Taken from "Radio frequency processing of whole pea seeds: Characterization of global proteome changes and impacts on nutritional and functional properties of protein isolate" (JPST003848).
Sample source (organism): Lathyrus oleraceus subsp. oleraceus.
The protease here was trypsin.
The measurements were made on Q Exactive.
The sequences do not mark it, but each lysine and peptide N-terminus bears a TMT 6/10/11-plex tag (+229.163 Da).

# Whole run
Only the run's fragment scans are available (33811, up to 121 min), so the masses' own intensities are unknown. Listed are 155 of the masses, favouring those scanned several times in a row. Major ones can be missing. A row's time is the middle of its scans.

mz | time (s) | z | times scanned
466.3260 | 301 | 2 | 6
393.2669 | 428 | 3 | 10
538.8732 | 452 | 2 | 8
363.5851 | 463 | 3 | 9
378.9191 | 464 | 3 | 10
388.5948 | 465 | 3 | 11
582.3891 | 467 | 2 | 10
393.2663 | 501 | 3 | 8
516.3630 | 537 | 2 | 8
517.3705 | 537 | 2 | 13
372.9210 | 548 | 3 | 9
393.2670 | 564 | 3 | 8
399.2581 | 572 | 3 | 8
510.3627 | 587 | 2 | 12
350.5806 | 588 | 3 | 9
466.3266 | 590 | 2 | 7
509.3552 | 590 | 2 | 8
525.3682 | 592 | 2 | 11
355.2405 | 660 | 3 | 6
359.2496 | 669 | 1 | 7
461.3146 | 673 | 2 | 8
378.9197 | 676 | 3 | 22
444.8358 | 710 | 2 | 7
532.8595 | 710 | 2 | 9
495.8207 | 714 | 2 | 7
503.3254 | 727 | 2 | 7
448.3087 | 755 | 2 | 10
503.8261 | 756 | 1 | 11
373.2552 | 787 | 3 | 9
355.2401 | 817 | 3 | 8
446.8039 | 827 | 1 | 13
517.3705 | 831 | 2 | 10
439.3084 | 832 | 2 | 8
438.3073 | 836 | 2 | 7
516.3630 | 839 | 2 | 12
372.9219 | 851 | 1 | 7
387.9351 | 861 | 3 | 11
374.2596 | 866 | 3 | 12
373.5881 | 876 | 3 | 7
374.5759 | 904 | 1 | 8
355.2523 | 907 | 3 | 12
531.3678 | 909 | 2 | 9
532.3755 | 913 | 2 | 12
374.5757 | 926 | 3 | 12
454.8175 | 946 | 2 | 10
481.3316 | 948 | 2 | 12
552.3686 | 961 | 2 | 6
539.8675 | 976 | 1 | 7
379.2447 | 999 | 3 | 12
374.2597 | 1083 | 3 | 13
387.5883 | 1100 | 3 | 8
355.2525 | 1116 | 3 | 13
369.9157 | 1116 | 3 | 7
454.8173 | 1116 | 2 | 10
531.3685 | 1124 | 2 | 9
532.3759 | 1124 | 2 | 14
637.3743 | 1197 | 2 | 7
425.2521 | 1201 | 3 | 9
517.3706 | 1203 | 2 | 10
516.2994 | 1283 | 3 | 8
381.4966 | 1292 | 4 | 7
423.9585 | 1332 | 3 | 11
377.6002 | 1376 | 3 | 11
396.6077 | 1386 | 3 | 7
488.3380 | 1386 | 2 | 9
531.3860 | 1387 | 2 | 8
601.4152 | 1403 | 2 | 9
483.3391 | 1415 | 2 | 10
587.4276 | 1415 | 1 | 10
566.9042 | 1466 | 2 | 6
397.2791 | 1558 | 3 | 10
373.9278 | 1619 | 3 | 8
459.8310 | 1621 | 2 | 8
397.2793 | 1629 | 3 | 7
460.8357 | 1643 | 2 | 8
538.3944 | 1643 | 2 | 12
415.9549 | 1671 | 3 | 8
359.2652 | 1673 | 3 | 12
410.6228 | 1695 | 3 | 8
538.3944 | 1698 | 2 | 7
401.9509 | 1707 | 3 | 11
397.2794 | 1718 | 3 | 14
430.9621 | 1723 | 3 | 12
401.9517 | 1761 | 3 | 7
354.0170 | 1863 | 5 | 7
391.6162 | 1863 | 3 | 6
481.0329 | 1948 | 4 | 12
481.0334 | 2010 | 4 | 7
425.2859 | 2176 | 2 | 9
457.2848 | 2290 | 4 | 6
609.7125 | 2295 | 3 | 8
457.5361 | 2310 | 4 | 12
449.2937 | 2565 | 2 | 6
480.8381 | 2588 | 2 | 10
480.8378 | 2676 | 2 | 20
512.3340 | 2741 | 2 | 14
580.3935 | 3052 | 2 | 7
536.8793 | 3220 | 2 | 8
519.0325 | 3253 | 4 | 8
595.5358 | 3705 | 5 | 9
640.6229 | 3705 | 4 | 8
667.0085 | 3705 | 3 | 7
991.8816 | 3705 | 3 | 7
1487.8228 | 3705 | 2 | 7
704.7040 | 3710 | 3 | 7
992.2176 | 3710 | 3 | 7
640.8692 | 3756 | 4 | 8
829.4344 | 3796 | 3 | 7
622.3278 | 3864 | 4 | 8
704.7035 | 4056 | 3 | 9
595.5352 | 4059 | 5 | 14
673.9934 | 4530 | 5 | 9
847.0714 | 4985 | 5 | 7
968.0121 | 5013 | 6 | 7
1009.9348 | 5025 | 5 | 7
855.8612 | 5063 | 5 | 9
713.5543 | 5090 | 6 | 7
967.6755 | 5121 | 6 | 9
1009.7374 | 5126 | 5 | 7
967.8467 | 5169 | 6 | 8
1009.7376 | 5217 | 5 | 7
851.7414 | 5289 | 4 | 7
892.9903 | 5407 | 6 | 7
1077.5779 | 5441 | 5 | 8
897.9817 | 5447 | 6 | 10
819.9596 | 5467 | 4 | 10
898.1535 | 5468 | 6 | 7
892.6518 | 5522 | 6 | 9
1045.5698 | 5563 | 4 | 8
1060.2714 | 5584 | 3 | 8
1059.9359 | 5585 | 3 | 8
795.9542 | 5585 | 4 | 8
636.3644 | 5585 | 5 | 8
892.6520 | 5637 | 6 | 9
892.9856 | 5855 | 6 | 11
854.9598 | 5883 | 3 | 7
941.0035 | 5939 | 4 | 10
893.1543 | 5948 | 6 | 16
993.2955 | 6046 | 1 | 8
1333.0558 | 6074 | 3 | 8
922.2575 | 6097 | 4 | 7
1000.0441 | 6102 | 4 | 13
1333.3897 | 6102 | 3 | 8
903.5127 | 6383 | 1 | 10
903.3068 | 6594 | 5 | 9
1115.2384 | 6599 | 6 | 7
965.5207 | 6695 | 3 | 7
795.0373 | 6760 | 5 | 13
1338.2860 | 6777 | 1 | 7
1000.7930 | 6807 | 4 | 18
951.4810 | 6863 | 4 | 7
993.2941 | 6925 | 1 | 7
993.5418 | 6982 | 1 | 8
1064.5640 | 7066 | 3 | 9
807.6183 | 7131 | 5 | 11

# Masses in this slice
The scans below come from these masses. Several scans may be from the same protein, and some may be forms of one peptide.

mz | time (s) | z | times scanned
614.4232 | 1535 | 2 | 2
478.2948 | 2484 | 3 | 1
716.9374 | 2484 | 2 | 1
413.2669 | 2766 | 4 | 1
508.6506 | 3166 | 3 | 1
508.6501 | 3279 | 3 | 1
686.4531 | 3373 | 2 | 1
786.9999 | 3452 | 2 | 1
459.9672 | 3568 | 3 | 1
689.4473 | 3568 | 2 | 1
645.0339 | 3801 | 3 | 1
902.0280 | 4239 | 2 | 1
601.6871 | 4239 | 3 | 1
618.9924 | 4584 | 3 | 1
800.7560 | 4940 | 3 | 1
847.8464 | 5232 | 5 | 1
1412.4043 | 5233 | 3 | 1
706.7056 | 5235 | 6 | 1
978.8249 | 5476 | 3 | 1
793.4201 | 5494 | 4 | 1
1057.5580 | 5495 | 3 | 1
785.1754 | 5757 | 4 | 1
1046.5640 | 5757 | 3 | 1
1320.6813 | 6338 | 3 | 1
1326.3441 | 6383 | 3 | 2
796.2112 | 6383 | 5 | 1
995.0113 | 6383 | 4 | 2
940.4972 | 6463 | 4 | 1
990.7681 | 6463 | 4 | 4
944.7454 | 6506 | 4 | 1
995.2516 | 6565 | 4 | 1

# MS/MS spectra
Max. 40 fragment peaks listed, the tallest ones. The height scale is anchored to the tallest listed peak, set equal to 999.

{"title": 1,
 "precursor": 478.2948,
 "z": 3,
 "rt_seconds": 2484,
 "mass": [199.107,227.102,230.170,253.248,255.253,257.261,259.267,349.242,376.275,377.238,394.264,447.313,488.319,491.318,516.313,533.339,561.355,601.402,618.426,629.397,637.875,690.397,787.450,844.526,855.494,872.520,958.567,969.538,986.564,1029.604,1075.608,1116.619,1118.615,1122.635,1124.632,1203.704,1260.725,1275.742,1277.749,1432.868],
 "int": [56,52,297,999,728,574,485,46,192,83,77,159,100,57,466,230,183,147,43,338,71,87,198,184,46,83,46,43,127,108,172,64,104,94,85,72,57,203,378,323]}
Identified fragments: 376.275 y1 +K | 447.313 y2 +A | 561.355 y3 +N | 690.397 y4 +E | 787.450 y5 +P | 377.238 b1 +F | 533.339 b2 +R | 872.520 b5 +LPE | 986.564 b6 +N | 516.313 b2-NH3 | 629.397 b3-NH3 | 855.494 b5-NH3 | 969.538 b6-NH3 | 349.242 a1 | 618.426 a3 | 844.526 a5 | 958.567 a6 | 1432.868 prec | 230.170 whole tag
Hits: {"FRLPENAK": 0.99}
From: Heat shock protein (KIW84_072960, Q8H1A6)

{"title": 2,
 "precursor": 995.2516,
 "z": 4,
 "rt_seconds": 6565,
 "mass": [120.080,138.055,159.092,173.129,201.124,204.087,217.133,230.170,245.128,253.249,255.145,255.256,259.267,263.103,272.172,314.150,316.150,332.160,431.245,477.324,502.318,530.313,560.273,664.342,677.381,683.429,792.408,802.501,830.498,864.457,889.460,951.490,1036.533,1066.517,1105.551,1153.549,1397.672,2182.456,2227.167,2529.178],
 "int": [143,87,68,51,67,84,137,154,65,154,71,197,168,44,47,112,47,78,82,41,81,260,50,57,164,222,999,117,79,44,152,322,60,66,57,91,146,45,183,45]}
Identified fragments: 272.172 y2 +PR | 664.342 y6 | 864.457 y8 +SL | 951.490 y9 +S | 1066.517 y10 +N[Deamidated] | 1153.549 y11 +S | 1397.672 y13 +PF | 2227.167 y18 | 431.245 b2 +SN | 530.313 b3 +V | 677.381 b4 +F | 792.408 b5 +D | 889.460 b6 +P | 1036.533 b7 +F | 255.145 y2-NH3 | 245.128 y4-NH3++ | 1105.551 b8-H2O | 502.318 a3 | 173.129 int SL-CO | 201.124 int SL | 263.103 int FD | 314.150 int PFS-H2O | 316.150 int SLD | 332.160 int PFS | 560.273 int PFSLD | 683.429 int DPLK | 830.498 int PLKDF | 120.080 F immonium | 159.092 W immonium | 230.170 whole tag
Hits: {"SNVFDPFSLDVWDPLKDFPFSN[Deamidated]SSLSASFPR": 0.90}
From: a variant or close relative of Heat shock protein (KIW84_072960, Q8H1A6)

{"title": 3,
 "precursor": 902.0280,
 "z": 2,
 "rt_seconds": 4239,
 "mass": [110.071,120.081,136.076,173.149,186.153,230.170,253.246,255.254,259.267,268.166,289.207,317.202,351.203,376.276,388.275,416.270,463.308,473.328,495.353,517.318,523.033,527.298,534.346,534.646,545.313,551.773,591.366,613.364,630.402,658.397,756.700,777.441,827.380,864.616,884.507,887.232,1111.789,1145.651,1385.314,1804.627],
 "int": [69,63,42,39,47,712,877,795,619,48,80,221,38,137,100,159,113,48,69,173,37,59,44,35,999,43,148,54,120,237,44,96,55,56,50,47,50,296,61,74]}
Identified fragments: 376.276 y1 +K | 463.308 y2 +S | 534.346 y3 +A | 591.366 y4 +G | 777.441 y5 +W | 1145.651 y9 | 317.202 b1 +S | 416.270 b2 +V | 545.313 b3 +E | 658.397 b4 +I | 527.298 b3-H2O | 289.207 a1 | 388.275 a2 | 517.318 a3 | 630.402 a4 | 268.166 int IPG | 230.170 whole tag
Hits: {"SVEIPGLTWGASK": 0.99}
From: Translation elongation factor EF1B beta/delta subunit guanine nucleotide exchange domain-containing protein (KIW84_020638, A0A9D4Y628)

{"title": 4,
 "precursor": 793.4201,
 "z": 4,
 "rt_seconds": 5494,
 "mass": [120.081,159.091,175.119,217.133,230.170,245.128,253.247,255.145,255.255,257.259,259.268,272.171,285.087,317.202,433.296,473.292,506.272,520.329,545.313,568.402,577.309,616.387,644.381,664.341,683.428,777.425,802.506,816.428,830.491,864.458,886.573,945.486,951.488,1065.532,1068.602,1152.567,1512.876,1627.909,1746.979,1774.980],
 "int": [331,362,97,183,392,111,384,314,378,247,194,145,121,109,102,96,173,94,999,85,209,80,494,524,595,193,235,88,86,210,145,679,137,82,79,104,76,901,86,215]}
Relative to scan 2, the neutral mass is about 807.33 Da lighter. Recurring here: scan 2's y2, y6, y8 and y9.
Identified fragments: 175.119 y1 +R | 272.171 y2 +P | 506.272 y4 +SF | 577.309 y5 +A | 664.341 y6 +S | 777.425 y7 +L | 864.458 y8 +S | 951.488 y9 +S | 1065.532 y10 +N | 1152.567 y11 +S | 317.202 b1 +S | 545.313 b3 +LD | 644.381 b4 +V | 945.486 b6 +WD | 1512.876 b9 +PLK | 1627.909 b10 +D | 1774.980 b11 +F | 255.145 y2-NH3 | 245.128 y4-NH3++ | 616.387 a4 | 1746.979 a11 | 473.292 int KD | 568.402 int PLK | 683.428 int DPLK | 120.081 F immonium | 159.091 W immonium | 230.170 whole tag
Hits: {"SLDVWDPLKDFPFSNSSLSASFPR": 0.99}
From: a variant or close relative of Heat shock protein (KIW84_072960, Q8H1A6)

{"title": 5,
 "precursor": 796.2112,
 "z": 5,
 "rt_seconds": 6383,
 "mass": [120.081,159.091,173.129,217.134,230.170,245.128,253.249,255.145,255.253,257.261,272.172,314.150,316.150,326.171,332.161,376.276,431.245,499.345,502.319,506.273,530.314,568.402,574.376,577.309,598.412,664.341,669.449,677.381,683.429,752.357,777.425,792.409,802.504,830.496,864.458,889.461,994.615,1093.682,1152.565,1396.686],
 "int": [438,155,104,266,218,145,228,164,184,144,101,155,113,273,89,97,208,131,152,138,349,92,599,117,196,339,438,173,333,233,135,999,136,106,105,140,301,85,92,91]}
Against scan 2, this peptide measures about 0.96 Da lighter. Shared peaks include that scan's b2, b3, b4, b5, b6, y2, y6 and y8. Shifted by that mass: scan 2's y13 to 1396.686.
Identified fragments: 272.172 y2 +PR | 506.273 y4 +SF | 577.309 y5 +A | 664.341 y6 +S | 777.425 y7 +L | 864.458 y8 +S | 1152.565 y11 +SNS | 1396.686 y13 +PF | 431.245 b2 +SN | 530.314 b3 +V | 677.381 b4 +F | 792.409 b5 +D | 889.461 b6 +P | 255.145 y2-NH3 | 245.128 y4-NH3++ | 502.319 a3 | 314.150 int PFS-H2O | 316.150 int SLD | 326.171 int DPL | 332.161 int PFS | 568.402 int PLK | 683.429 int DPLK | 830.496 int PLKDF | 120.081 F immonium | 159.091 W immonium | 230.170 whole tag
Hits: {"SNVFDPFSLDVWDPLKDFPFSNSSLSASFPR": 0.90}
From: a variant or close relative of Heat shock protein (KIW84_072960, Q8H1A6)
Probably mixed in: VGLVAPIDVVVPPGNTGLDPSQTSFFQVLNIPTK, charge 5, m/z 796.46; its peaks: 376.276 y1 | 499.345 b3 | 574.376 y3 | 598.412 b4 | 669.449 b5 | 994.615 b8 | 1093.682 b9

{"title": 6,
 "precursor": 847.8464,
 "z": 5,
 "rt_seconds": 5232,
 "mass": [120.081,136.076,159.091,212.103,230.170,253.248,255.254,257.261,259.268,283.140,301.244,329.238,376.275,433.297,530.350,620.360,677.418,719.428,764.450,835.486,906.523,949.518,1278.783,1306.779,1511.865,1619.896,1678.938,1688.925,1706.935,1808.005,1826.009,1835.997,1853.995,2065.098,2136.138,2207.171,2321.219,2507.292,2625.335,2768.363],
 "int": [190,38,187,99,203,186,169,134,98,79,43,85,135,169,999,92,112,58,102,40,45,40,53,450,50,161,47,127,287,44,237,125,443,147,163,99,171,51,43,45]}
Identified fragments: 376.275 y1 +K | 433.297 y2 +G | 530.350 y3 +P | 677.418 y4 +F | 764.450 y5 +S | 835.486 y6 +A | 906.523 y7 +A | 329.238 b1 +V | 620.360 b4 +YGA | 719.428 b5 +V | 949.518 b7 +TE | 1306.779 b8 +K | 1619.896 b11 +PSE | 1706.935 b12 +S | 1853.995 b13 +F | 2065.098 b15 +PN | 2136.138 b16 +A | 2207.171 b17 +A | 2321.219 b18 +N | 2507.292 b19 +W | 1688.925 b12-H2O | 1835.997 b13-H2O | 2768.363 b21-NH3 | 301.244 a1 | 1278.783 a8 | 1678.938 a12 | 1826.009 a13 | 212.103 int PN | 283.140 int PNA | 120.081 F immonium | 136.076 Y immonium | 159.091 W immonium | 230.170 whole tag
Hits: {"VYGAVTEKPSESFPNAANWYDAVSSSLAASFPGK": 0.99}
From: Translation elongation factor EF1B beta/delta subunit guanine nucleotide exchange domain-containing protein (KIW84_020638, A0A9D4Y628)

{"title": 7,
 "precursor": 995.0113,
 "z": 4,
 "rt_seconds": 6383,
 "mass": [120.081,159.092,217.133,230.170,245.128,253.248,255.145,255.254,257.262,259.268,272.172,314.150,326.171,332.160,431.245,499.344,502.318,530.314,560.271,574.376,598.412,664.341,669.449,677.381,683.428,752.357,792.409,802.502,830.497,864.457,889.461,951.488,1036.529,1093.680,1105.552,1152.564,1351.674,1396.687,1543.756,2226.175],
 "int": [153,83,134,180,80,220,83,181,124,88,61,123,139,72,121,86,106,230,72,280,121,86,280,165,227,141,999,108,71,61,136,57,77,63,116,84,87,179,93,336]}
Same neutral mass as scan 5, at another charge and at about the same time. Shared peaks include scan 5's b4, b5, b6, y2, y6, y8, y11 and y13.
Identified fragments: 272.172 y2 +PR | 664.341 y6 | 864.457 y8 +SL | 951.488 y9 +S | 1152.564 y11 +SN | 1396.687 y13 +PF | 1543.756 y14 +F | 2226.175 y18 | 431.245 b2 +SN | 530.314 b3 +V | 677.381 b4 +F | 792.409 b5 +D | 889.461 b6 +P | 1036.529 b7 +F | 1351.674 b10 +SLD | 255.145 y2-NH3 | 245.128 y4-NH3++ | 1105.552 b8-H2O | 502.318 a3 | 314.150 int PFS-H2O | 326.171 int DPL | 332.160 int PFS | 560.271 int PFSLD | 683.428 int DPLK | 830.497 int PLKDF | 120.081 F immonium | 159.092 W immonium | 230.170 whole tag
Hits: {"SNVFDPFSLDVWDPLKDFPFSNSSLSASFPR": 0.99}
From: a variant or close relative of Heat shock protein (KIW84_072960, Q8H1A6)
Probably mixed in: VGLVAPIDVVVPPGNTGLDPSQTSFFQVLNIPTK, charge 4, m/z 995.32; its peaks: 499.344 b3 | 574.376 y3 | 598.412 b4 | 669.449 b5 | 1093.680 b9

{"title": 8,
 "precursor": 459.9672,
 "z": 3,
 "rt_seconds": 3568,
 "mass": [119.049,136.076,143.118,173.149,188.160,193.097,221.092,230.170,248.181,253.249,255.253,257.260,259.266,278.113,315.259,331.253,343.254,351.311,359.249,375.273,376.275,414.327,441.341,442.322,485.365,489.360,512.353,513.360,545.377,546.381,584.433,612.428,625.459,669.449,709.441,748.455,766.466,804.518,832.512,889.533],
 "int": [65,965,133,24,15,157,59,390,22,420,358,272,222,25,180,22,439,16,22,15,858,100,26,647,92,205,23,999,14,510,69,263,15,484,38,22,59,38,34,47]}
Identified fragments: 376.275 y1 +K | 489.360 y2 +I | 546.381 y3 +G | 709.441 y4 +Y | 766.466 y5 +G | 343.254 b1 +L | 442.322 b2 +V | 513.360 b3 +A | 612.428 b4 +V | 669.449 b5 +G | 832.512 b6 +Y | 889.533 b7 +G | 359.249 y1-NH3 | 315.259 a1 | 414.327 a2 | 485.365 a3 | 584.433 a4 | 804.518 a6 | 193.097 int GY-CO | 221.092 int GY | 278.113 int GYG | 136.076 Y immonium | 230.170 whole tag
Hits: {"LVAVGYGIK": 0.99}
From: Translation elongation factor EF1B beta/delta subunit guanine nucleotide exchange domain-containing protein (KIW84_020638, A0A9D4Y628)

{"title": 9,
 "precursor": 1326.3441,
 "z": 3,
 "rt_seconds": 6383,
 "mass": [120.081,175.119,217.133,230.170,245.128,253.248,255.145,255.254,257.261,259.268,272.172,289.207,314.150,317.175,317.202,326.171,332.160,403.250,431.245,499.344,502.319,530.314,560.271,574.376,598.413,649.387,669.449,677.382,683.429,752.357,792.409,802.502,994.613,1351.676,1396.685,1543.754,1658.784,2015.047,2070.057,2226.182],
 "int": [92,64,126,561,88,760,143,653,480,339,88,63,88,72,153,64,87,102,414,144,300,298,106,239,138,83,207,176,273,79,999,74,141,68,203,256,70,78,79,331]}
The same neutral mass as scan 7, at another charge and at about the same time. Recurring here: that scan's b3, b4, b5, b10, y2, y13, y14 and y18.
Identified fragments: 175.119 y1 +R | 272.172 y2 +P | 1396.685 y13 | 1543.754 y14 +F | 1658.784 y15 +D | 2226.182 y18 +PLK | 317.202 b1 +S | 431.245 b2 +N | 530.314 b3 +V | 677.382 b4 +F | 792.409 b5 +D | 1351.676 b10 | 255.145 y2-NH3 | 245.128 y4-NH3++ | 289.207 a1 | 403.250 a2 | 502.319 a3 | 649.387 a4 | 314.150 int PFS-H2O | 326.171 int DPL | 332.160 int PFS | 560.271 int PFSLD | 683.429 int DPLK | 120.081 F immonium | 230.170 whole tag
Hits: {"SNVFDPFSLDVWDPLKDFPFSNSSLSASFPR": 0.90}
From: a variant or close relative of Heat shock protein (KIW84_072960, Q8H1A6)

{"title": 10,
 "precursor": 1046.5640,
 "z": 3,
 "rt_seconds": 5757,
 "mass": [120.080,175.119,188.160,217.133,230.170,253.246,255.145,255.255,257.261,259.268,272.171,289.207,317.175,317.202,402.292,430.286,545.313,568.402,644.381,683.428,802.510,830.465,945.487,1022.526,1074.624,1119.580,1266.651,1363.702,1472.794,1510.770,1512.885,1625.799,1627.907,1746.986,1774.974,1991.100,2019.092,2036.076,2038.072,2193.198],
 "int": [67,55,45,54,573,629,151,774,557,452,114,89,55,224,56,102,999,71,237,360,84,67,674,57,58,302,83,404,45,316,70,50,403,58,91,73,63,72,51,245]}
Identified fragments: 175.119 y1 +R | 272.171 y2 +P | 1022.526 y10 | 1119.580 y11 +P | 1266.651 y12 +F | 1363.702 y13 +P | 1510.770 y14 +F | 1625.799 y15 +D | 2193.198 y18 +PLK | 317.202 b1 +S | 430.286 b2 +L | 545.313 b3 +D | 644.381 b4 +V | 830.465 b5 +W | 945.487 b6 +D | 1512.885 b9 +PLK | 1627.907 b10 +D | 1774.974 b11 +F | 2019.092 b13 +PF | 255.145 y2-NH3 | 289.207 a1 | 402.292 a2 | 1746.986 a11 | 1991.100 a13 | 568.402 int PLK | 683.428 int DPLK | 120.080 F immonium | 230.170 whole tag
Hits: {"SLDVWDPLKDFPFPSSALSASFPR": 0.99}
From: Heat shock protein (KIW84_072960, Q8H1A6)

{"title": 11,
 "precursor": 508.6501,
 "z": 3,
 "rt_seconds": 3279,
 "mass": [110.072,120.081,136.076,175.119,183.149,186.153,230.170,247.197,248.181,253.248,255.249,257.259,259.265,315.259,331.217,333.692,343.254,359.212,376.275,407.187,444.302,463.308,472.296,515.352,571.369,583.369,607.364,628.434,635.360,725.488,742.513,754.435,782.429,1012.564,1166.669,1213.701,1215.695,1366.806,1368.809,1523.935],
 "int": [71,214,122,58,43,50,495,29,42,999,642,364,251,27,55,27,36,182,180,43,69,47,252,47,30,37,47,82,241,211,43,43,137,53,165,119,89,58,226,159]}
Identified fragments: 376.275 y1 +K | 742.513 y4 +PLR | 583.369 y7++ +IYF | 359.212 b1 +E | 472.296 b2 +I | 635.360 b3 +Y | 782.429 b4 +F | 515.352 y2-NH3 | 628.434 y3-NH3 | 725.488 y4-NH3 | 331.217 a1 | 444.302 a2 | 607.364 a3 | 754.435 a4 | 1523.935 prec | 120.081 F immonium | 136.076 Y immonium | 230.170 whole tag
Hits: {"EIYFPLRK": 0.99}
From: 60S ribosomal protein L35 (KIW84_061856, A0A9D5A7H5)

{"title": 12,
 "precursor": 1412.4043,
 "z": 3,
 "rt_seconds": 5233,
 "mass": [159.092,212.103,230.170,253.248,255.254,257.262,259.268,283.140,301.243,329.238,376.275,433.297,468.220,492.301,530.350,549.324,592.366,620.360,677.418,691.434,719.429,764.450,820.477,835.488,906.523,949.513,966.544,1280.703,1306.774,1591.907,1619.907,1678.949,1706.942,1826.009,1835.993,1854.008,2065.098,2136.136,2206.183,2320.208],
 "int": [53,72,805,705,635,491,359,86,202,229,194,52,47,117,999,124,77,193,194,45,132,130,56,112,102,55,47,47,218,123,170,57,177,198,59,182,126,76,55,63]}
Same neutral mass as scan 6, in a different charge state and at about the same time. Recurring here: scan 6's b16, y1, y2, y3, y4, y5, y6 and y7.
Identified fragments: 376.275 y1 +K | 433.297 y2 +G | 530.350 y3 +P | 677.418 y4 +F | 764.450 y5 +S | 835.488 y6 +A | 906.523 y7 +A | 1280.703 y11 | 329.238 b1 +V | 492.301 b2 +Y | 549.324 b3 +G | 620.360 b4 +A | 719.429 b5 +V | 820.477 b6 +T | 949.513 b7 +E | 1306.774 b8 +K | 1619.907 b11 +PSE | 1706.942 b12 +S | 1854.008 b13 +F | 2065.098 b15 +PN | 2136.136 b16 +A | 1835.993 b13-H2O | 301.243 a1 | 592.366 a4 | 691.434 a5 | 1591.907 a11 | 1678.949 a12 | 1826.009 a13 | 212.103 int PN | 283.140 int PNA | 468.220 int PNAAN | 159.092 W immonium | 230.170 whole tag
Hits: {"VYGAVTEKPSESFPNAANWYDAVSSSLAASFPGK": 0.99}
From: Translation elongation factor EF1B beta/delta subunit guanine nucleotide exchange domain-containing protein (KIW84_020638, A0A9D4Y628)

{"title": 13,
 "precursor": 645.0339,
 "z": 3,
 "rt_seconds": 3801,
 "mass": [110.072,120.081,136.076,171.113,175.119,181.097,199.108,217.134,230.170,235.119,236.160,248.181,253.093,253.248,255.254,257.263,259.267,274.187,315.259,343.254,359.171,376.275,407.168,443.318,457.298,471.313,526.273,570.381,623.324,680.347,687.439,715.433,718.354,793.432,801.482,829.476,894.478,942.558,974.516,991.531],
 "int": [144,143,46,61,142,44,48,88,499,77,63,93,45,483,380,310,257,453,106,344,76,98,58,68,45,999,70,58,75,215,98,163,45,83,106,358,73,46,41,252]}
Identified fragments: 175.119 y1 +R | 274.187 y2 +V | 526.273 y4 +HD | 623.324 y5 +P | 680.347 y6 +G | 793.432 y7 +L | 894.478 y8 +T | 991.531 y9 +P | 343.254 b1 +I | 471.313 b2 +Q | 715.433 b4 +PF | 829.476 b5 +N | 942.558 b6 +L | 315.259 a1 | 443.318 a2 | 687.439 a4 | 801.482 a5 | 171.113 int LG | 181.097 int PT-H2O | 199.108 int PT | 235.119 int PH | 253.093 int HD | 359.171 int PFN | 407.168 int GPHD | 110.072 H immonium | 120.081 F immonium | 230.170 whole tag
Hits: {"IQPFNLPTLGPHDVR": 0.99}
From: Enoyl reductase (ER) domain-containing protein (KIW84_013055, A0A9D5BJB5)

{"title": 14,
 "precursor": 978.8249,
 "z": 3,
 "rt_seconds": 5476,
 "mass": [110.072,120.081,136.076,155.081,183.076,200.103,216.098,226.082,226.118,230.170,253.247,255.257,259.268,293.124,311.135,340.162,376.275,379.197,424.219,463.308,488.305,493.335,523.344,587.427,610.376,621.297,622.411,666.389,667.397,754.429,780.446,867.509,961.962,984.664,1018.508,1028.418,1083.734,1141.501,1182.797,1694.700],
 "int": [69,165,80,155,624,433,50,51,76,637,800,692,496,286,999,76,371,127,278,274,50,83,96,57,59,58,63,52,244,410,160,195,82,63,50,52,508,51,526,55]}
Identified fragments: no ion series assigned
Hits: none found

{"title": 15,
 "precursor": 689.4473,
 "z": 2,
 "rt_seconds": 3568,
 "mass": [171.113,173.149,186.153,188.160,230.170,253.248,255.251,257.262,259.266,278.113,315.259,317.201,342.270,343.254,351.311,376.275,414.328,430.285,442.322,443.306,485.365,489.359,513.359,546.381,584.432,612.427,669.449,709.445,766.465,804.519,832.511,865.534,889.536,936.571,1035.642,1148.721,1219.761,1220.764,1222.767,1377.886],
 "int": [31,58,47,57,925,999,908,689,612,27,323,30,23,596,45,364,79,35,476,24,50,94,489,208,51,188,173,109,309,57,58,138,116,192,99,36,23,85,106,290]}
The same neutral mass as scan 8, in a different charge state and at about the same time. Recurring here: that scan's b5, b6, b7, y1, y2, y3, y4 and y5.
Identified fragments: 376.275 y1 +K | 489.359 y2 +I | 546.381 y3 +G | 709.445 y4 +Y | 766.465 y5 +G | 865.534 y6 +V | 936.571 y7 +A | 1035.642 y8 +V | 343.254 b1 +L | 442.322 b2 +V | 513.359 b3 +A | 612.427 b4 +V | 669.449 b5 +G | 832.511 b6 +Y | 889.536 b7 +G | 315.259 a1 | 414.328 a2 | 485.365 a3 | 584.432 a4 | 804.519 a6 | 1377.886 prec | 171.113 int VA | 278.113 int GYG | 230.170 whole tag
Hits: {"LVAVGYGIK": 0.99}
From: Translation elongation factor EF1B beta/delta subunit guanine nucleotide exchange domain-containing protein (KIW84_020638, A0A9D4Y628)

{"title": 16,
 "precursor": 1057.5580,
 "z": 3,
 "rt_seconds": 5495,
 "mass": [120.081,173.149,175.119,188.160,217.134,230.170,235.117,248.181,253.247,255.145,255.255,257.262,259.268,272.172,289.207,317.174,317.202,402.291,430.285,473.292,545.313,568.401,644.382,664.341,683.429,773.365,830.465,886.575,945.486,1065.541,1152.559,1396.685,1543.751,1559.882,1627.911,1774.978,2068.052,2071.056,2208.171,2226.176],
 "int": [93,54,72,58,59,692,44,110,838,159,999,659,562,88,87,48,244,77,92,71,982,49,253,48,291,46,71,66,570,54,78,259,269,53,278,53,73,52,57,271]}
The same neutral mass as scan 4, in a different charge state and at about the same time. The peaks in common include that scan's b6, b10, b11, y1, y2, y6, y10 and y11.
Identified fragments: 175.119 y1 +R | 272.172 y2 +P | 664.341 y6 | 1065.541 y10 | 1152.559 y11 +S | 1396.685 y13 +PF | 1543.751 y14 +F | 2226.176 y18 | 317.202 b1 +S | 430.285 b2 +L | 545.313 b3 +D | 644.382 b4 +V | 830.465 b5 +W | 945.486 b6 +D | 1627.911 b10 | 1774.978 b11 +F | 255.145 y2-NH3 | 2208.171 y18-H2O | 289.207 a1 | 402.291 a2 | 473.292 int KD | 568.401 int PLK | 683.429 int DPLK | 120.081 F immonium | 230.170 whole tag
Hits: {"SLDVWDPLKDFPFSNSSLSASFPR": 0.99}
From: a variant or close relative of Heat shock protein (KIW84_072960, Q8H1A6)

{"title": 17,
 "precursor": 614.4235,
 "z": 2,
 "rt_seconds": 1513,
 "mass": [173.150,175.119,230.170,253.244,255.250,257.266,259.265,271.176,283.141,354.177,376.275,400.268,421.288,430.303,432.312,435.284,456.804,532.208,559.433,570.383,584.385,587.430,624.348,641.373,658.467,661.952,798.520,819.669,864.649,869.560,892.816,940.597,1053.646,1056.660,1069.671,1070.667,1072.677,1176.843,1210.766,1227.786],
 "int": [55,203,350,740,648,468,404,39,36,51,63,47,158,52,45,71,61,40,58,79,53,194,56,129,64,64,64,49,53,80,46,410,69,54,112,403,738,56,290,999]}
Identified fragments: no ion series assigned
Hits: no peptide assigned

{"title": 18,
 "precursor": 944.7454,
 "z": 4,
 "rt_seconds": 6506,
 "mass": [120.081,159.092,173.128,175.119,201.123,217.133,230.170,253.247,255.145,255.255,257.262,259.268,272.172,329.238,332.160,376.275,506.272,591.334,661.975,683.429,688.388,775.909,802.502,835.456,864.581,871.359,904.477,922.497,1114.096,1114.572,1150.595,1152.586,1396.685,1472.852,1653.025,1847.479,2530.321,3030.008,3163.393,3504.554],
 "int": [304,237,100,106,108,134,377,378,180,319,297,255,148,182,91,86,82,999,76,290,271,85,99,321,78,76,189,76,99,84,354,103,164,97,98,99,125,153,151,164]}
Relative to scan 9, the neutral mass is about 201.06 Da lighter. The peaks in common include scan 9's y1, y2 and y13. Moved by the same mass: that scan's b10 to 1150.595 (b8 here).
Identified fragments: 175.119 y1 +R | 272.172 y2 +P | 506.272 y4 +SF | 1396.685 y13 | 329.238 b1 +V | 591.334 b3 +FD | 688.388 b4 +P | 835.456 b5 +F | 1150.595 b8 +SLD | 255.145 y2-NH3 | 904.477 b6-H2O | 173.128 int SL-CO | 201.123 int SL | 332.160 int PFS | 683.429 int DPLK | 120.081 F immonium | 159.092 W immonium | 230.170 whole tag
Hits: {"VFDPFSLDVWDPLKDFPFSNSSLSASFPR": 0.90}
From: a variant or close relative of Heat shock protein (KIW84_072960, Q8H1A6)

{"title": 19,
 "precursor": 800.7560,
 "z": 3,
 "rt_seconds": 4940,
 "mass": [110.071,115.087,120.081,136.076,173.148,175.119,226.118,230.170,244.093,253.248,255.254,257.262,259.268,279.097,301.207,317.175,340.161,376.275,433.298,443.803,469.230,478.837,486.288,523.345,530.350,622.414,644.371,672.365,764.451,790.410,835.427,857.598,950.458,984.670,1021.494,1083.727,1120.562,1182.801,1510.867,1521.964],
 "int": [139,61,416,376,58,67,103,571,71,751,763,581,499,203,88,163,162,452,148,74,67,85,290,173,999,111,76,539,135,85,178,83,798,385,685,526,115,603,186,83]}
Against scan 12, this peptide measures about 1834.94 Da lighter. Recurring here: scan 12's y1, y2, y3 and y5.
Identified fragments: 376.275 y1 +K | 433.298 y2 +G | 530.350 y3 +P | 764.451 y5 +SF | 301.207 b1 +A | 486.288 b3 +AN | 672.365 b4 +W | 835.427 b5 +Y | 950.458 b6 +D | 1021.494 b7 +A | 1120.562 b8 +V | 644.371 a4 | 279.097 int YD | 120.081 F immonium | 136.076 Y immonium | 230.170 whole tag
Hits: {"AANWYDAVSSSLAASFPGK": 0.99}
From: Translation elongation factor EF1B beta/delta subunit guanine nucleotide exchange domain-containing protein (KIW84_020638, A0A9D4Y628)

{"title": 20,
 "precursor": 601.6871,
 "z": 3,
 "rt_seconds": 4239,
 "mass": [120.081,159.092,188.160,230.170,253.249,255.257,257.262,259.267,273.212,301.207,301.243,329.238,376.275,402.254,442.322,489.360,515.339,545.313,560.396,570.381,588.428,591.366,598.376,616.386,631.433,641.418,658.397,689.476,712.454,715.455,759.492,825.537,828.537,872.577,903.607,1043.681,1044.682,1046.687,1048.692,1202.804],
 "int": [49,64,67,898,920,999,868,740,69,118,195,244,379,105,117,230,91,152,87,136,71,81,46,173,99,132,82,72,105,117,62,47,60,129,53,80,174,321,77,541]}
The same neutral mass as scan 3, in a different charge state and at about the same time. Recurring here: scan 3's b3, b4, y1 and y4.
Identified fragments: 376.275 y1 +K | 591.366 y4 +GAS | 545.313 b3 +SVE | 658.397 b4 +I | 159.092 W immonium | 230.170 whole tag
Hits: {"SVEIPGLTWGASK": 0.90}
From: Translation elongation factor EF1B beta/delta subunit guanine nucleotide exchange domain-containing protein (KIW84_020638, A0A9D4Y628)

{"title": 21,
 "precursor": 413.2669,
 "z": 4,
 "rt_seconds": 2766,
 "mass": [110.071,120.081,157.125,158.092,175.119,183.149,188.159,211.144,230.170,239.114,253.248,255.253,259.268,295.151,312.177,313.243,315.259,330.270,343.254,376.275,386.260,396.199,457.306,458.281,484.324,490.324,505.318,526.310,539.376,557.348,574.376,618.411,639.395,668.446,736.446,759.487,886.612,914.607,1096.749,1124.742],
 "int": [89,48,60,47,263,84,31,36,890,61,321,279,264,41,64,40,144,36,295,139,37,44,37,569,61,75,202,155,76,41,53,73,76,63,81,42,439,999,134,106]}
Identified fragments: 175.119 y1 +R | 312.177 y2 +H | 526.310 y4 +IT | 639.395 y5 +L | 736.446 y6 +P | 343.254 b1 +I | 458.281 b2 +D | 557.348 b3 +V | 914.607 b4 +K | 1124.742 b6 +PL | 158.092 y1-NH3 | 295.151 y2-NH3 | 396.199 y3-NH3 | 315.259 a1 | 886.612 a4 | 1096.749 a6 | 183.149 int PL-CO | 211.144 int PL | 239.114 int TH | 110.071 H immonium | 230.170 whole tag
Hits: {"IDVKPLITHR": 0.99}
From: Enoyl reductase (ER) domain-containing protein (KIW84_013055, A0A9D5BJB5)

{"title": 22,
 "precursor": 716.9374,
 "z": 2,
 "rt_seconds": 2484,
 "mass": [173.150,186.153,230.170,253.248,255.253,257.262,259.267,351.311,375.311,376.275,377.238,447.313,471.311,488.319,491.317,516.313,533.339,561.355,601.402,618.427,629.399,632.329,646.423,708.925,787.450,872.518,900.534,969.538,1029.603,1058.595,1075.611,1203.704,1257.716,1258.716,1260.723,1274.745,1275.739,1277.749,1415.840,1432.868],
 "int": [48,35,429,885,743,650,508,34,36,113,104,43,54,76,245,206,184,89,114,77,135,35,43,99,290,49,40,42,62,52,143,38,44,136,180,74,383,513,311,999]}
The same neutral mass as scan 1, at another charge and at about the same time. The peaks in common include scan 1's b1, b2, b5, y1, y2, y3 and y5.
Identified fragments: 376.275 y1 +K | 447.313 y2 +A | 561.355 y3 +N | 787.450 y5 +PE | 900.534 y6 +L | 377.238 b1 +F | 533.339 b2 +R | 646.423 b3 +L | 872.518 b5 +PE | 516.313 b2-NH3 | 629.399 b3-NH3 | 969.538 b6-NH3 | 618.427 a3 | 1432.868 prec | 230.170 whole tag
Hits: {"FRLPENAK": 0.99}
From: Heat shock protein (KIW84_072960, Q8H1A6)

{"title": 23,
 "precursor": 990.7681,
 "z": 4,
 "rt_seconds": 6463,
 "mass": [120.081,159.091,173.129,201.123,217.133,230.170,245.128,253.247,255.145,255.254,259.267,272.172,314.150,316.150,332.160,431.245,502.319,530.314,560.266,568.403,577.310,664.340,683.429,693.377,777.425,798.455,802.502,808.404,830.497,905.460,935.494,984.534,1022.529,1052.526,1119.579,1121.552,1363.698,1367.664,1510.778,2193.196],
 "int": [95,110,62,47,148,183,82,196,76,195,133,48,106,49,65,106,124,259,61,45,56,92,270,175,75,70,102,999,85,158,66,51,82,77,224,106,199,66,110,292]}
Against scan 10, this peptide measures about 822.37 Da heavier. The peaks in common include that scan's y2, y10, y11, y13, y14 and y18. Moved by the same mass: scan 10's b3 to 1367.664 (b10 here).
Identified fragments: 272.172 y2 +PR | 577.310 y5 +ASF | 664.340 y6 +S | 777.425 y7 +L | 935.494 y9 +SA | 1022.529 y10 +S | 1119.579 y11 +P | 1363.698 y13 +PF | 1510.778 y14 +F | 2193.196 y18 | 431.245 b2 +SN | 530.314 b3 +V | 693.377 b4 +Y | 808.404 b5 +D | 905.460 b6 +P | 1052.526 b7 +F | 1367.664 b10 +SLD | 255.145 y2-NH3 | 245.128 y4-NH3++ | 1121.552 b8-H2O | 502.319 a3 | 173.129 int SL-CO | 201.123 int SL | 314.150 int PFS-H2O | 316.150 int SLD | 332.160 int PFS | 568.403 int PLK | 683.429 int DPLK | 830.497 int PLKDF | 120.081 F immonium | 159.091 W immonium | 230.170 whole tag
Hits: {"SNVYDPFSLDVWDPLKDFPFPSSALSASFPR": 0.99}
From: Heat shock protein (KIW84_072960, Q8H1A6)

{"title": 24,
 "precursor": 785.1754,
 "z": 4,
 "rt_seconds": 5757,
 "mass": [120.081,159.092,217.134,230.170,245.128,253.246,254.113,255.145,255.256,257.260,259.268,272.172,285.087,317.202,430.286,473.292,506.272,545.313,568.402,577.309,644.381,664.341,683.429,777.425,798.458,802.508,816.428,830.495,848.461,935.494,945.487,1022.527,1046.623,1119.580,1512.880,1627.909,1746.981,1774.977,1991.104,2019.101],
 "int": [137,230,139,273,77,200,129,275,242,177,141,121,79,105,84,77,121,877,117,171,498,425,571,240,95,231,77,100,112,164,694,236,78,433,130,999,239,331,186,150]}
Same neutral mass as scan 10, at another charge and at about the same time. The peaks in common include that scan's b6, b9, b10, b11, b13, y2, y10 and y11.
Identified fragments: 272.172 y2 +PR | 506.272 y4 +SF | 577.309 y5 +A | 664.341 y6 +S | 777.425 y7 +L | 848.461 y8 +A | 935.494 y9 +S | 1022.527 y10 +S | 1119.580 y11 +P | 317.202 b1 +S | 430.286 b2 +L | 545.313 b3 +D | 644.381 b4 +V | 945.487 b6 +WD | 1512.880 b9 +PLK | 1627.909 b10 +D | 1774.977 b11 +F | 2019.101 b13 +PF | 255.145 y2-NH3 | 245.128 y4-NH3++ | 1746.981 a11 | 1991.104 a13 | 473.292 int KD | 568.402 int PLK | 683.429 int DPLK | 830.495 int PLKDF | 120.081 F immonium | 159.092 W immonium | 230.170 whole tag
Hits: {"SLDVWDPLKDFPFPSSALSASFPR": 0.99}
From: Heat shock protein (KIW84_072960, Q8H1A6)

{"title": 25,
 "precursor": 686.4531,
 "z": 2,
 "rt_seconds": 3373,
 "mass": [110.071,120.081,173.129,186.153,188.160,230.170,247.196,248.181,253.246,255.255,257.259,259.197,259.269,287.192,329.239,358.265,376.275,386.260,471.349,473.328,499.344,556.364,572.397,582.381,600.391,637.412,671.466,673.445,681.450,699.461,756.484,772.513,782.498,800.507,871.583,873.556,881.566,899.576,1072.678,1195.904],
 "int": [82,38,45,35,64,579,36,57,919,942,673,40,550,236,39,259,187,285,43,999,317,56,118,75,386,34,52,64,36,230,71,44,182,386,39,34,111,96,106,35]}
Identified fragments: 376.275 y1 +K | 473.328 y2 +P | 572.397 y3 +V | 673.445 y4 +T | 772.513 y5 +V | 873.556 y6 +T | 287.192 b1 +G | 386.260 b2 +V | 499.344 b3 +L | 600.391 b4 +T | 699.461 b5 +V | 800.507 b6 +T | 899.576 b7 +V | 582.381 b4-H2O | 681.450 b5-H2O | 782.498 b6-H2O | 881.566 b7-H2O | 259.197 a1 | 358.265 a2 | 471.349 a3 | 671.466 a5 | 871.583 a7 | 230.170 whole tag
Hits: {"GVLTVTVPK": 0.99}
From: Heat shock protein (KIW84_072960, Q8H1A6)

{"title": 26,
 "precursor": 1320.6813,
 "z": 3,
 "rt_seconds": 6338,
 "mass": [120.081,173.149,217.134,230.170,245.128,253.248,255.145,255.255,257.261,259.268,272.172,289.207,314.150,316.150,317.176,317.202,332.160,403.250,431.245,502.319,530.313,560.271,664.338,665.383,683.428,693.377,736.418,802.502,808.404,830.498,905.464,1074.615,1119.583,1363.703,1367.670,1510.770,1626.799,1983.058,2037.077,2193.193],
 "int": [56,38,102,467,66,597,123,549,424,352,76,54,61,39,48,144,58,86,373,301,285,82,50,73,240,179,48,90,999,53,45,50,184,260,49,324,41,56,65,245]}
Same neutral mass as scan 23, in a different charge state, but 2 min earlier. The peaks in common include that scan's b6, b10, y2, y6, y11, y13, y14 and y18.
Identified fragments: 272.172 y2 +PR | 664.338 y6 | 1119.583 y11 | 1363.703 y13 +PF | 1510.770 y14 +F | 1983.058 y16 +KD | 2193.193 y18 +PL | 317.202 b1 +S | 431.245 b2 +N | 530.313 b3 +V | 693.377 b4 +Y | 808.404 b5 +D | 905.464 b6 +P | 1367.670 b10 | 255.145 y2-NH3 | 245.128 y4-NH3++ | 289.207 a1 | 403.250 a2 | 502.319 a3 | 665.383 a4 | 314.150 int PFS-H2O | 316.150 int SLD | 332.160 int PFS | 560.271 int PFSLD | 683.428 int DPLK | 830.498 int PLKDF | 120.081 F immonium | 230.170 whole tag
Hits: {"SNVYDPFSLDVWDPLKDFPFPSSALSASFPR": 0.90}
From: Heat shock protein (KIW84_072960, Q8H1A6)

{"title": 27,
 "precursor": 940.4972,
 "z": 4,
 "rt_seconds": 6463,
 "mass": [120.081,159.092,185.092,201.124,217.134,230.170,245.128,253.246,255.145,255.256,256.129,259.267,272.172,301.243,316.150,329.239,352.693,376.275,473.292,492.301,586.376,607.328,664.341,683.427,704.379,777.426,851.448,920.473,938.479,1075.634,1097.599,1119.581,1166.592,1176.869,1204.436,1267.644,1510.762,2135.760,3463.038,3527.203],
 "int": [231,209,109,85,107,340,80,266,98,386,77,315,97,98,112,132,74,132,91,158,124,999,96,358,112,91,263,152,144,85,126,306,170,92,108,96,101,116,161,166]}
Relative to scan 26, the neutral mass is about 201.06 Da lighter. Shared peaks include scan 26's y2, y6, y11 and y14. Moved by the same mass: that scan's b5 to 607.328 (b3 here), b10 to 1166.592 (b8 here).
Identified fragments: 272.172 y2 +PR | 664.341 y6 | 777.426 y7 +L | 1119.581 y11 | 1510.762 y14 +FPF | 329.239 b1 +V | 492.301 b2 +Y | 607.328 b3 +D | 704.379 b4 +P | 851.448 b5 +F | 938.479 b6 +S | 1166.592 b8 +LD | 255.145 y2-NH3 | 245.128 y4-NH3++ | 920.473 b6-H2O | 301.243 a1 | 185.092 int PS | 201.124 int SL | 316.150 int SLD | 473.292 int KD | 586.376 int LKD | 683.427 int DPLK | 120.081 F immonium | 159.092 W immonium | 230.170 whole tag
Hits: {"VYDPFSLDVWDPLKDFPFPSSALSASFPR": 0.90}
From: Heat shock protein (KIW84_072960, Q8H1A6)

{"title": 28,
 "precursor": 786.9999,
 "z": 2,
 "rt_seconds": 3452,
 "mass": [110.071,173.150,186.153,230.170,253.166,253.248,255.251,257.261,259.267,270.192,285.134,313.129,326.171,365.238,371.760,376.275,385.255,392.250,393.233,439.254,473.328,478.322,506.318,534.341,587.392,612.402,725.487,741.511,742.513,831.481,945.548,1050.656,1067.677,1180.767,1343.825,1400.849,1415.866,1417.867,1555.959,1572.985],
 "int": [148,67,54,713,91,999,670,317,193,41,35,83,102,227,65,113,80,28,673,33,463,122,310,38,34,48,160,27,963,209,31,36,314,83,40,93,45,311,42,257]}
Identified fragments: 376.275 y1 +K | 473.328 y2 +P | 742.513 y4 +LR | 371.760 y4++ | 1067.677 y7 +PLD | 534.341 y7++ | 1180.767 y8 +L | 393.233 b1 +Y | 506.318 b2 +L | 831.481 b5 +PLD | 612.402 y3-NH3 | 725.487 y4-NH3 | 1050.656 y7-NH3 | 365.238 a1 | 478.322 a2 | 1572.985 prec | 270.192 int LR | 326.171 int PLD | 439.254 int LPLD | 230.170 whole tag
Hits: {"YLPLDLRPK": 0.99}
From: 60S ribosomal protein L35 (KIW84_061856, A0A9D5A7H5)

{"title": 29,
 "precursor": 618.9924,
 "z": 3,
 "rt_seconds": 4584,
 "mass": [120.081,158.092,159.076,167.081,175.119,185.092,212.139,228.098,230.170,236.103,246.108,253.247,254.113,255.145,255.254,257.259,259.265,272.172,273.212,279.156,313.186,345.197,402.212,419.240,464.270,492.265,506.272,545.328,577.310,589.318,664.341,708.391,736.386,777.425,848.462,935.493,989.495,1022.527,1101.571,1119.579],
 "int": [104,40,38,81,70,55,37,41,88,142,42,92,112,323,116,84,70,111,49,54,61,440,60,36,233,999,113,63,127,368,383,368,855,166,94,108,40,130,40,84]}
Against scan 10, this peptide measures about 1282.71 Da lighter. Recurring here: that scan's y1, y2, y10 and y11. Shifted by that mass: scan 10's b10 to 345.197 (b1 here), b11 to 492.265 (b2 here), b13 to 736.386 (b4 here).
Identified fragments: 175.119 y1 +R | 272.172 y2 +P | 419.240 y3 +F | 506.272 y4 +S | 577.310 y5 +A | 664.341 y6 +S | 777.425 y7 +L | 848.462 y8 +A | 935.493 y9 +S | 1022.527 y10 +S | 1119.579 y11 +P | 345.197 b1 +D | 492.265 b2 +F | 589.318 b3 +P | 736.386 b4 +F | 158.092 y1-NH3 | 255.145 y2-NH3 | 402.212 y3-NH3 | 1101.571 y11-H2O | 989.495 b7-H2O | 464.270 a2 | 708.391 a4 | 159.076 int SA | 167.081 int PS-H2O | 185.092 int PS | 228.098 int SSA-H2O | 246.108 int SSA | 120.081 F immonium | 230.170 whole tag
Hits: {"DFPFPSSALSASFPR": 0.99}
From: Heat shock protein (KIW84_072960, Q8H1A6)

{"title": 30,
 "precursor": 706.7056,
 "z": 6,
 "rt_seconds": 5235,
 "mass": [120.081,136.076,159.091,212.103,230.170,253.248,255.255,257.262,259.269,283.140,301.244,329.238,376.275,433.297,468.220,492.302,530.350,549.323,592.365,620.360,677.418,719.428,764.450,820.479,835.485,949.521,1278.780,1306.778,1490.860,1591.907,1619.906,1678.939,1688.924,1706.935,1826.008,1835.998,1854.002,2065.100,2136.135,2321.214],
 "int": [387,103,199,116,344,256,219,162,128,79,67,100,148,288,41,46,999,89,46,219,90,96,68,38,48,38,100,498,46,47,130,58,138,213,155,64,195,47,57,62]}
The same neutral mass as scan 12, at another charge and at about the same time. The peaks in common include scan 12's b15, b16, y1, y2, y3, y4, y5 and y6.
Identified fragments: 376.275 y1 +K | 433.297 y2 +G | 530.350 y3 +P | 677.418 y4 +F | 764.450 y5 +S | 835.485 y6 +A | 329.238 b1 +V | 492.302 b2 +Y | 549.323 b3 +G | 620.360 b4 +A | 719.428 b5 +V | 820.479 b6 +T | 949.521 b7 +E | 1306.778 b8 +K | 1490.860 b10 +PS | 1619.906 b11 +E | 1706.935 b12 +S | 1854.002 b13 +F | 2065.100 b15 +PN | 2136.135 b16 +A | 2321.214 b18 +AN | 1688.924 b12-H2O | 1835.998 b13-H2O | 301.244 a1 | 592.365 a4 | 1278.780 a8 | 1591.907 a11 | 1678.939 a12 | 1826.008 a13 | 212.103 int PN | 283.140 int PNA | 468.220 int PNAAN | 120.081 F immonium | 136.076 Y immonium | 159.091 W immonium | 230.170 whole tag
Hits: {"VYGAVTEKPSESFPNAANWYDAVSSSLAASFPGK": 0.99}
From: Translation elongation factor EF1B beta/delta subunit guanine nucleotide exchange domain-containing protein (KIW84_020638, A0A9D4Y628)

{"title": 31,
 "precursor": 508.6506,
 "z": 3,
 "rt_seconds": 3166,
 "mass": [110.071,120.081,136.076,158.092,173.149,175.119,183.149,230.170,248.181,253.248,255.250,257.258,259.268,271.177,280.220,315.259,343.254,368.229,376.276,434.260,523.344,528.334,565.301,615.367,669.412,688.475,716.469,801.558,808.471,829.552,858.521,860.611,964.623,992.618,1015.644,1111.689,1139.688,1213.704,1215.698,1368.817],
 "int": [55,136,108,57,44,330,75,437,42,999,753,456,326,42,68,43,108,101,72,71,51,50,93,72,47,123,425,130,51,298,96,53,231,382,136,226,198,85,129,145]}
Identified fragments: 175.119 y1 +R | 808.471 y6 | 716.469 b2 +KE | 829.552 b3 +I | 992.618 b4 +Y | 1139.688 b5 +F | 158.092 y1-NH3 | 271.177 y2-NH3 | 368.229 y3-NH3 | 688.475 a2 | 801.558 a3 | 964.623 a4 | 1111.689 a5 | 120.081 F immonium | 136.076 Y immonium | 230.170 whole tag
Hits: {"KEIYFPLR": 0.99}
From: 60S ribosomal protein L35 (KIW84_061856, A0A9D5A7H5)

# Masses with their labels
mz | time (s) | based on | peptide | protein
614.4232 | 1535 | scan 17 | unknown | -
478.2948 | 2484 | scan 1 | FRLPENAK | Heat shock protein (Q8H1A6)
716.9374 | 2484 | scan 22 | FRLPENAK | Heat shock protein (Q8H1A6)
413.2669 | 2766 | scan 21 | IDVKPLITHR | Enoyl reductase (ER) domain-containing protein (A0A9D5BJB5)
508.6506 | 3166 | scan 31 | KEIYFPLR | 60S ribosomal protein L35 (A0A9D5A7H5)
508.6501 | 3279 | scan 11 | EIYFPLRK | 60S ribosomal protein L35 (A0A9D5A7H5)
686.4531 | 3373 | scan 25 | GVLTVTVPK | Heat shock protein (Q8H1A6)
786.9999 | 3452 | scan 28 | YLPLDLRPK | 60S ribosomal protein L35 (A0A9D5A7H5)
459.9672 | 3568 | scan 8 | LVAVGYGIK | Translation elongation factor EF1B beta/delta subunit guanine nucleotide exchange domain-containing protein (A0A9D4Y628)
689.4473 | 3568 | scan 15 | LVAVGYGIK | Translation elongation factor EF1B beta/delta subunit guanine nucleotide exchange domain-containing protein (A0A9D4Y628)
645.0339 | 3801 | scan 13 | IQPFNLPTLGPHDVR | Enoyl reductase (ER) domain-containing protein (A0A9D5BJB5)
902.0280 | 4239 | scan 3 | SVEIPGLTWGASK | Translation elongation factor EF1B beta/delta subunit guanine nucleotide exchange domain-containing protein (A0A9D4Y628)
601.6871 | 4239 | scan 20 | SVEIPGLTWGASK | Translation elongation factor EF1B beta/delta subunit guanine nucleotide exchange domain-containing protein (A0A9D4Y628)
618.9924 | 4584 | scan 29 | DFPFPSSALSASFPR | Heat shock protein (Q8H1A6)
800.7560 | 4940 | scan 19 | AANWYDAVSSSLAASFPGK | Translation elongation factor EF1B beta/delta subunit guanine nucleotide exchange domain-containing protein (A0A9D4Y628)
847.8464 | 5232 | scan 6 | VYGAVTEKPSESFPNAANWYDAVSSSLAASFPGK | Translation elongation factor EF1B beta/delta subunit guanine nucleotide exchange domain-containing protein (A0A9D4Y628)
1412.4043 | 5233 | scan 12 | VYGAVTEKPSESFPNAANWYDAVSSSLAASFPGK | Translation elongation factor EF1B beta/delta subunit guanine nucleotide exchange domain-containing protein (A0A9D4Y628)
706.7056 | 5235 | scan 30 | VYGAVTEKPSESFPNAANWYDAVSSSLAASFPGK | Translation elongation factor EF1B beta/delta subunit guanine nucleotide exchange domain-containing protein (A0A9D4Y628)
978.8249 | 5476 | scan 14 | unknown | -
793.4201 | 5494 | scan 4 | SLDVWDPLKDFPFSNSSLSASFPR | a variant or close relative of Heat shock protein (Q8H1A6)
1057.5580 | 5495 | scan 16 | SLDVWDPLKDFPFSNSSLSASFPR | a variant or close relative of Heat shock protein (Q8H1A6)
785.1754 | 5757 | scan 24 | SLDVWDPLKDFPFPSSALSASFPR | Heat shock protein (Q8H1A6)
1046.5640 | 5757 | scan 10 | SLDVWDPLKDFPFPSSALSASFPR | Heat shock protein (Q8H1A6)
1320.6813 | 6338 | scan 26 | SNVYDPFSLDVWDPLKDFPFPSSALSASFPR | Heat shock protein (Q8H1A6)
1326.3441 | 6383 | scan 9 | SNVFDPFSLDVWDPLKDFPFSNSSLSASFPR | a variant or close relative of Heat shock protein (Q8H1A6)
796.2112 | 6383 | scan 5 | SNVFDPFSLDVWDPLKDFPFSNSSLSASFPR | a variant or close relative of Heat shock protein (Q8H1A6)
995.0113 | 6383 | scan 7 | SNVFDPFSLDVWDPLKDFPFSNSSLSASFPR | a variant or close relative of Heat shock protein (Q8H1A6)
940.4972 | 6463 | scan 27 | VYDPFSLDVWDPLKDFPFPSSALSASFPR | Heat shock protein (Q8H1A6)
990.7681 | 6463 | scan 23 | SNVYDPFSLDVWDPLKDFPFPSSALSASFPR | Heat shock protein (Q8H1A6)
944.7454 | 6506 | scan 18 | VFDPFSLDVWDPLKDFPFSNSSLSASFPR | a variant or close relative of Heat shock protein (Q8H1A6)
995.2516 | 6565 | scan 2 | SNVFDPFSLDVWDPLKDFPFSN[Deamidated]SSLSASFPR | a variant or close relative of Heat shock protein (Q8H1A6)

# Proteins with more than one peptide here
- Scans 1, 2, 4, 5, 7, 9, 10, 16, 18, 22, 23, 24, 25, 26, 27 and 29: 9 peptides of Heat shock protein (KIW84_072960, Q8H1A6) or of its close relatives.
- Scans 3, 6, 8, 12, 15, 19, 20 and 30: 4 peptides of Translation elongation factor EF1B beta/delta subunit guanine nucleotide exchange domain-containing protein (KIW84_020638, A0A9D4Y628). These scans cover residues 39-72 and 160-181 of its 224 residues.
- Scans 11, 28 and 31: 3 peptides of 60S ribosomal protein L35 (KIW84_061856, A0A9D5A7H5). These scans cover residues 78-86 and 110-118 of its 123 residues.
- Scans 13 and 21: 2 peptides of Enoyl reductase (ER) domain-containing protein (KIW84_013055, A0A9D5BJB5). These scans cover residues 29-43 and 325-334 of its 362 residues.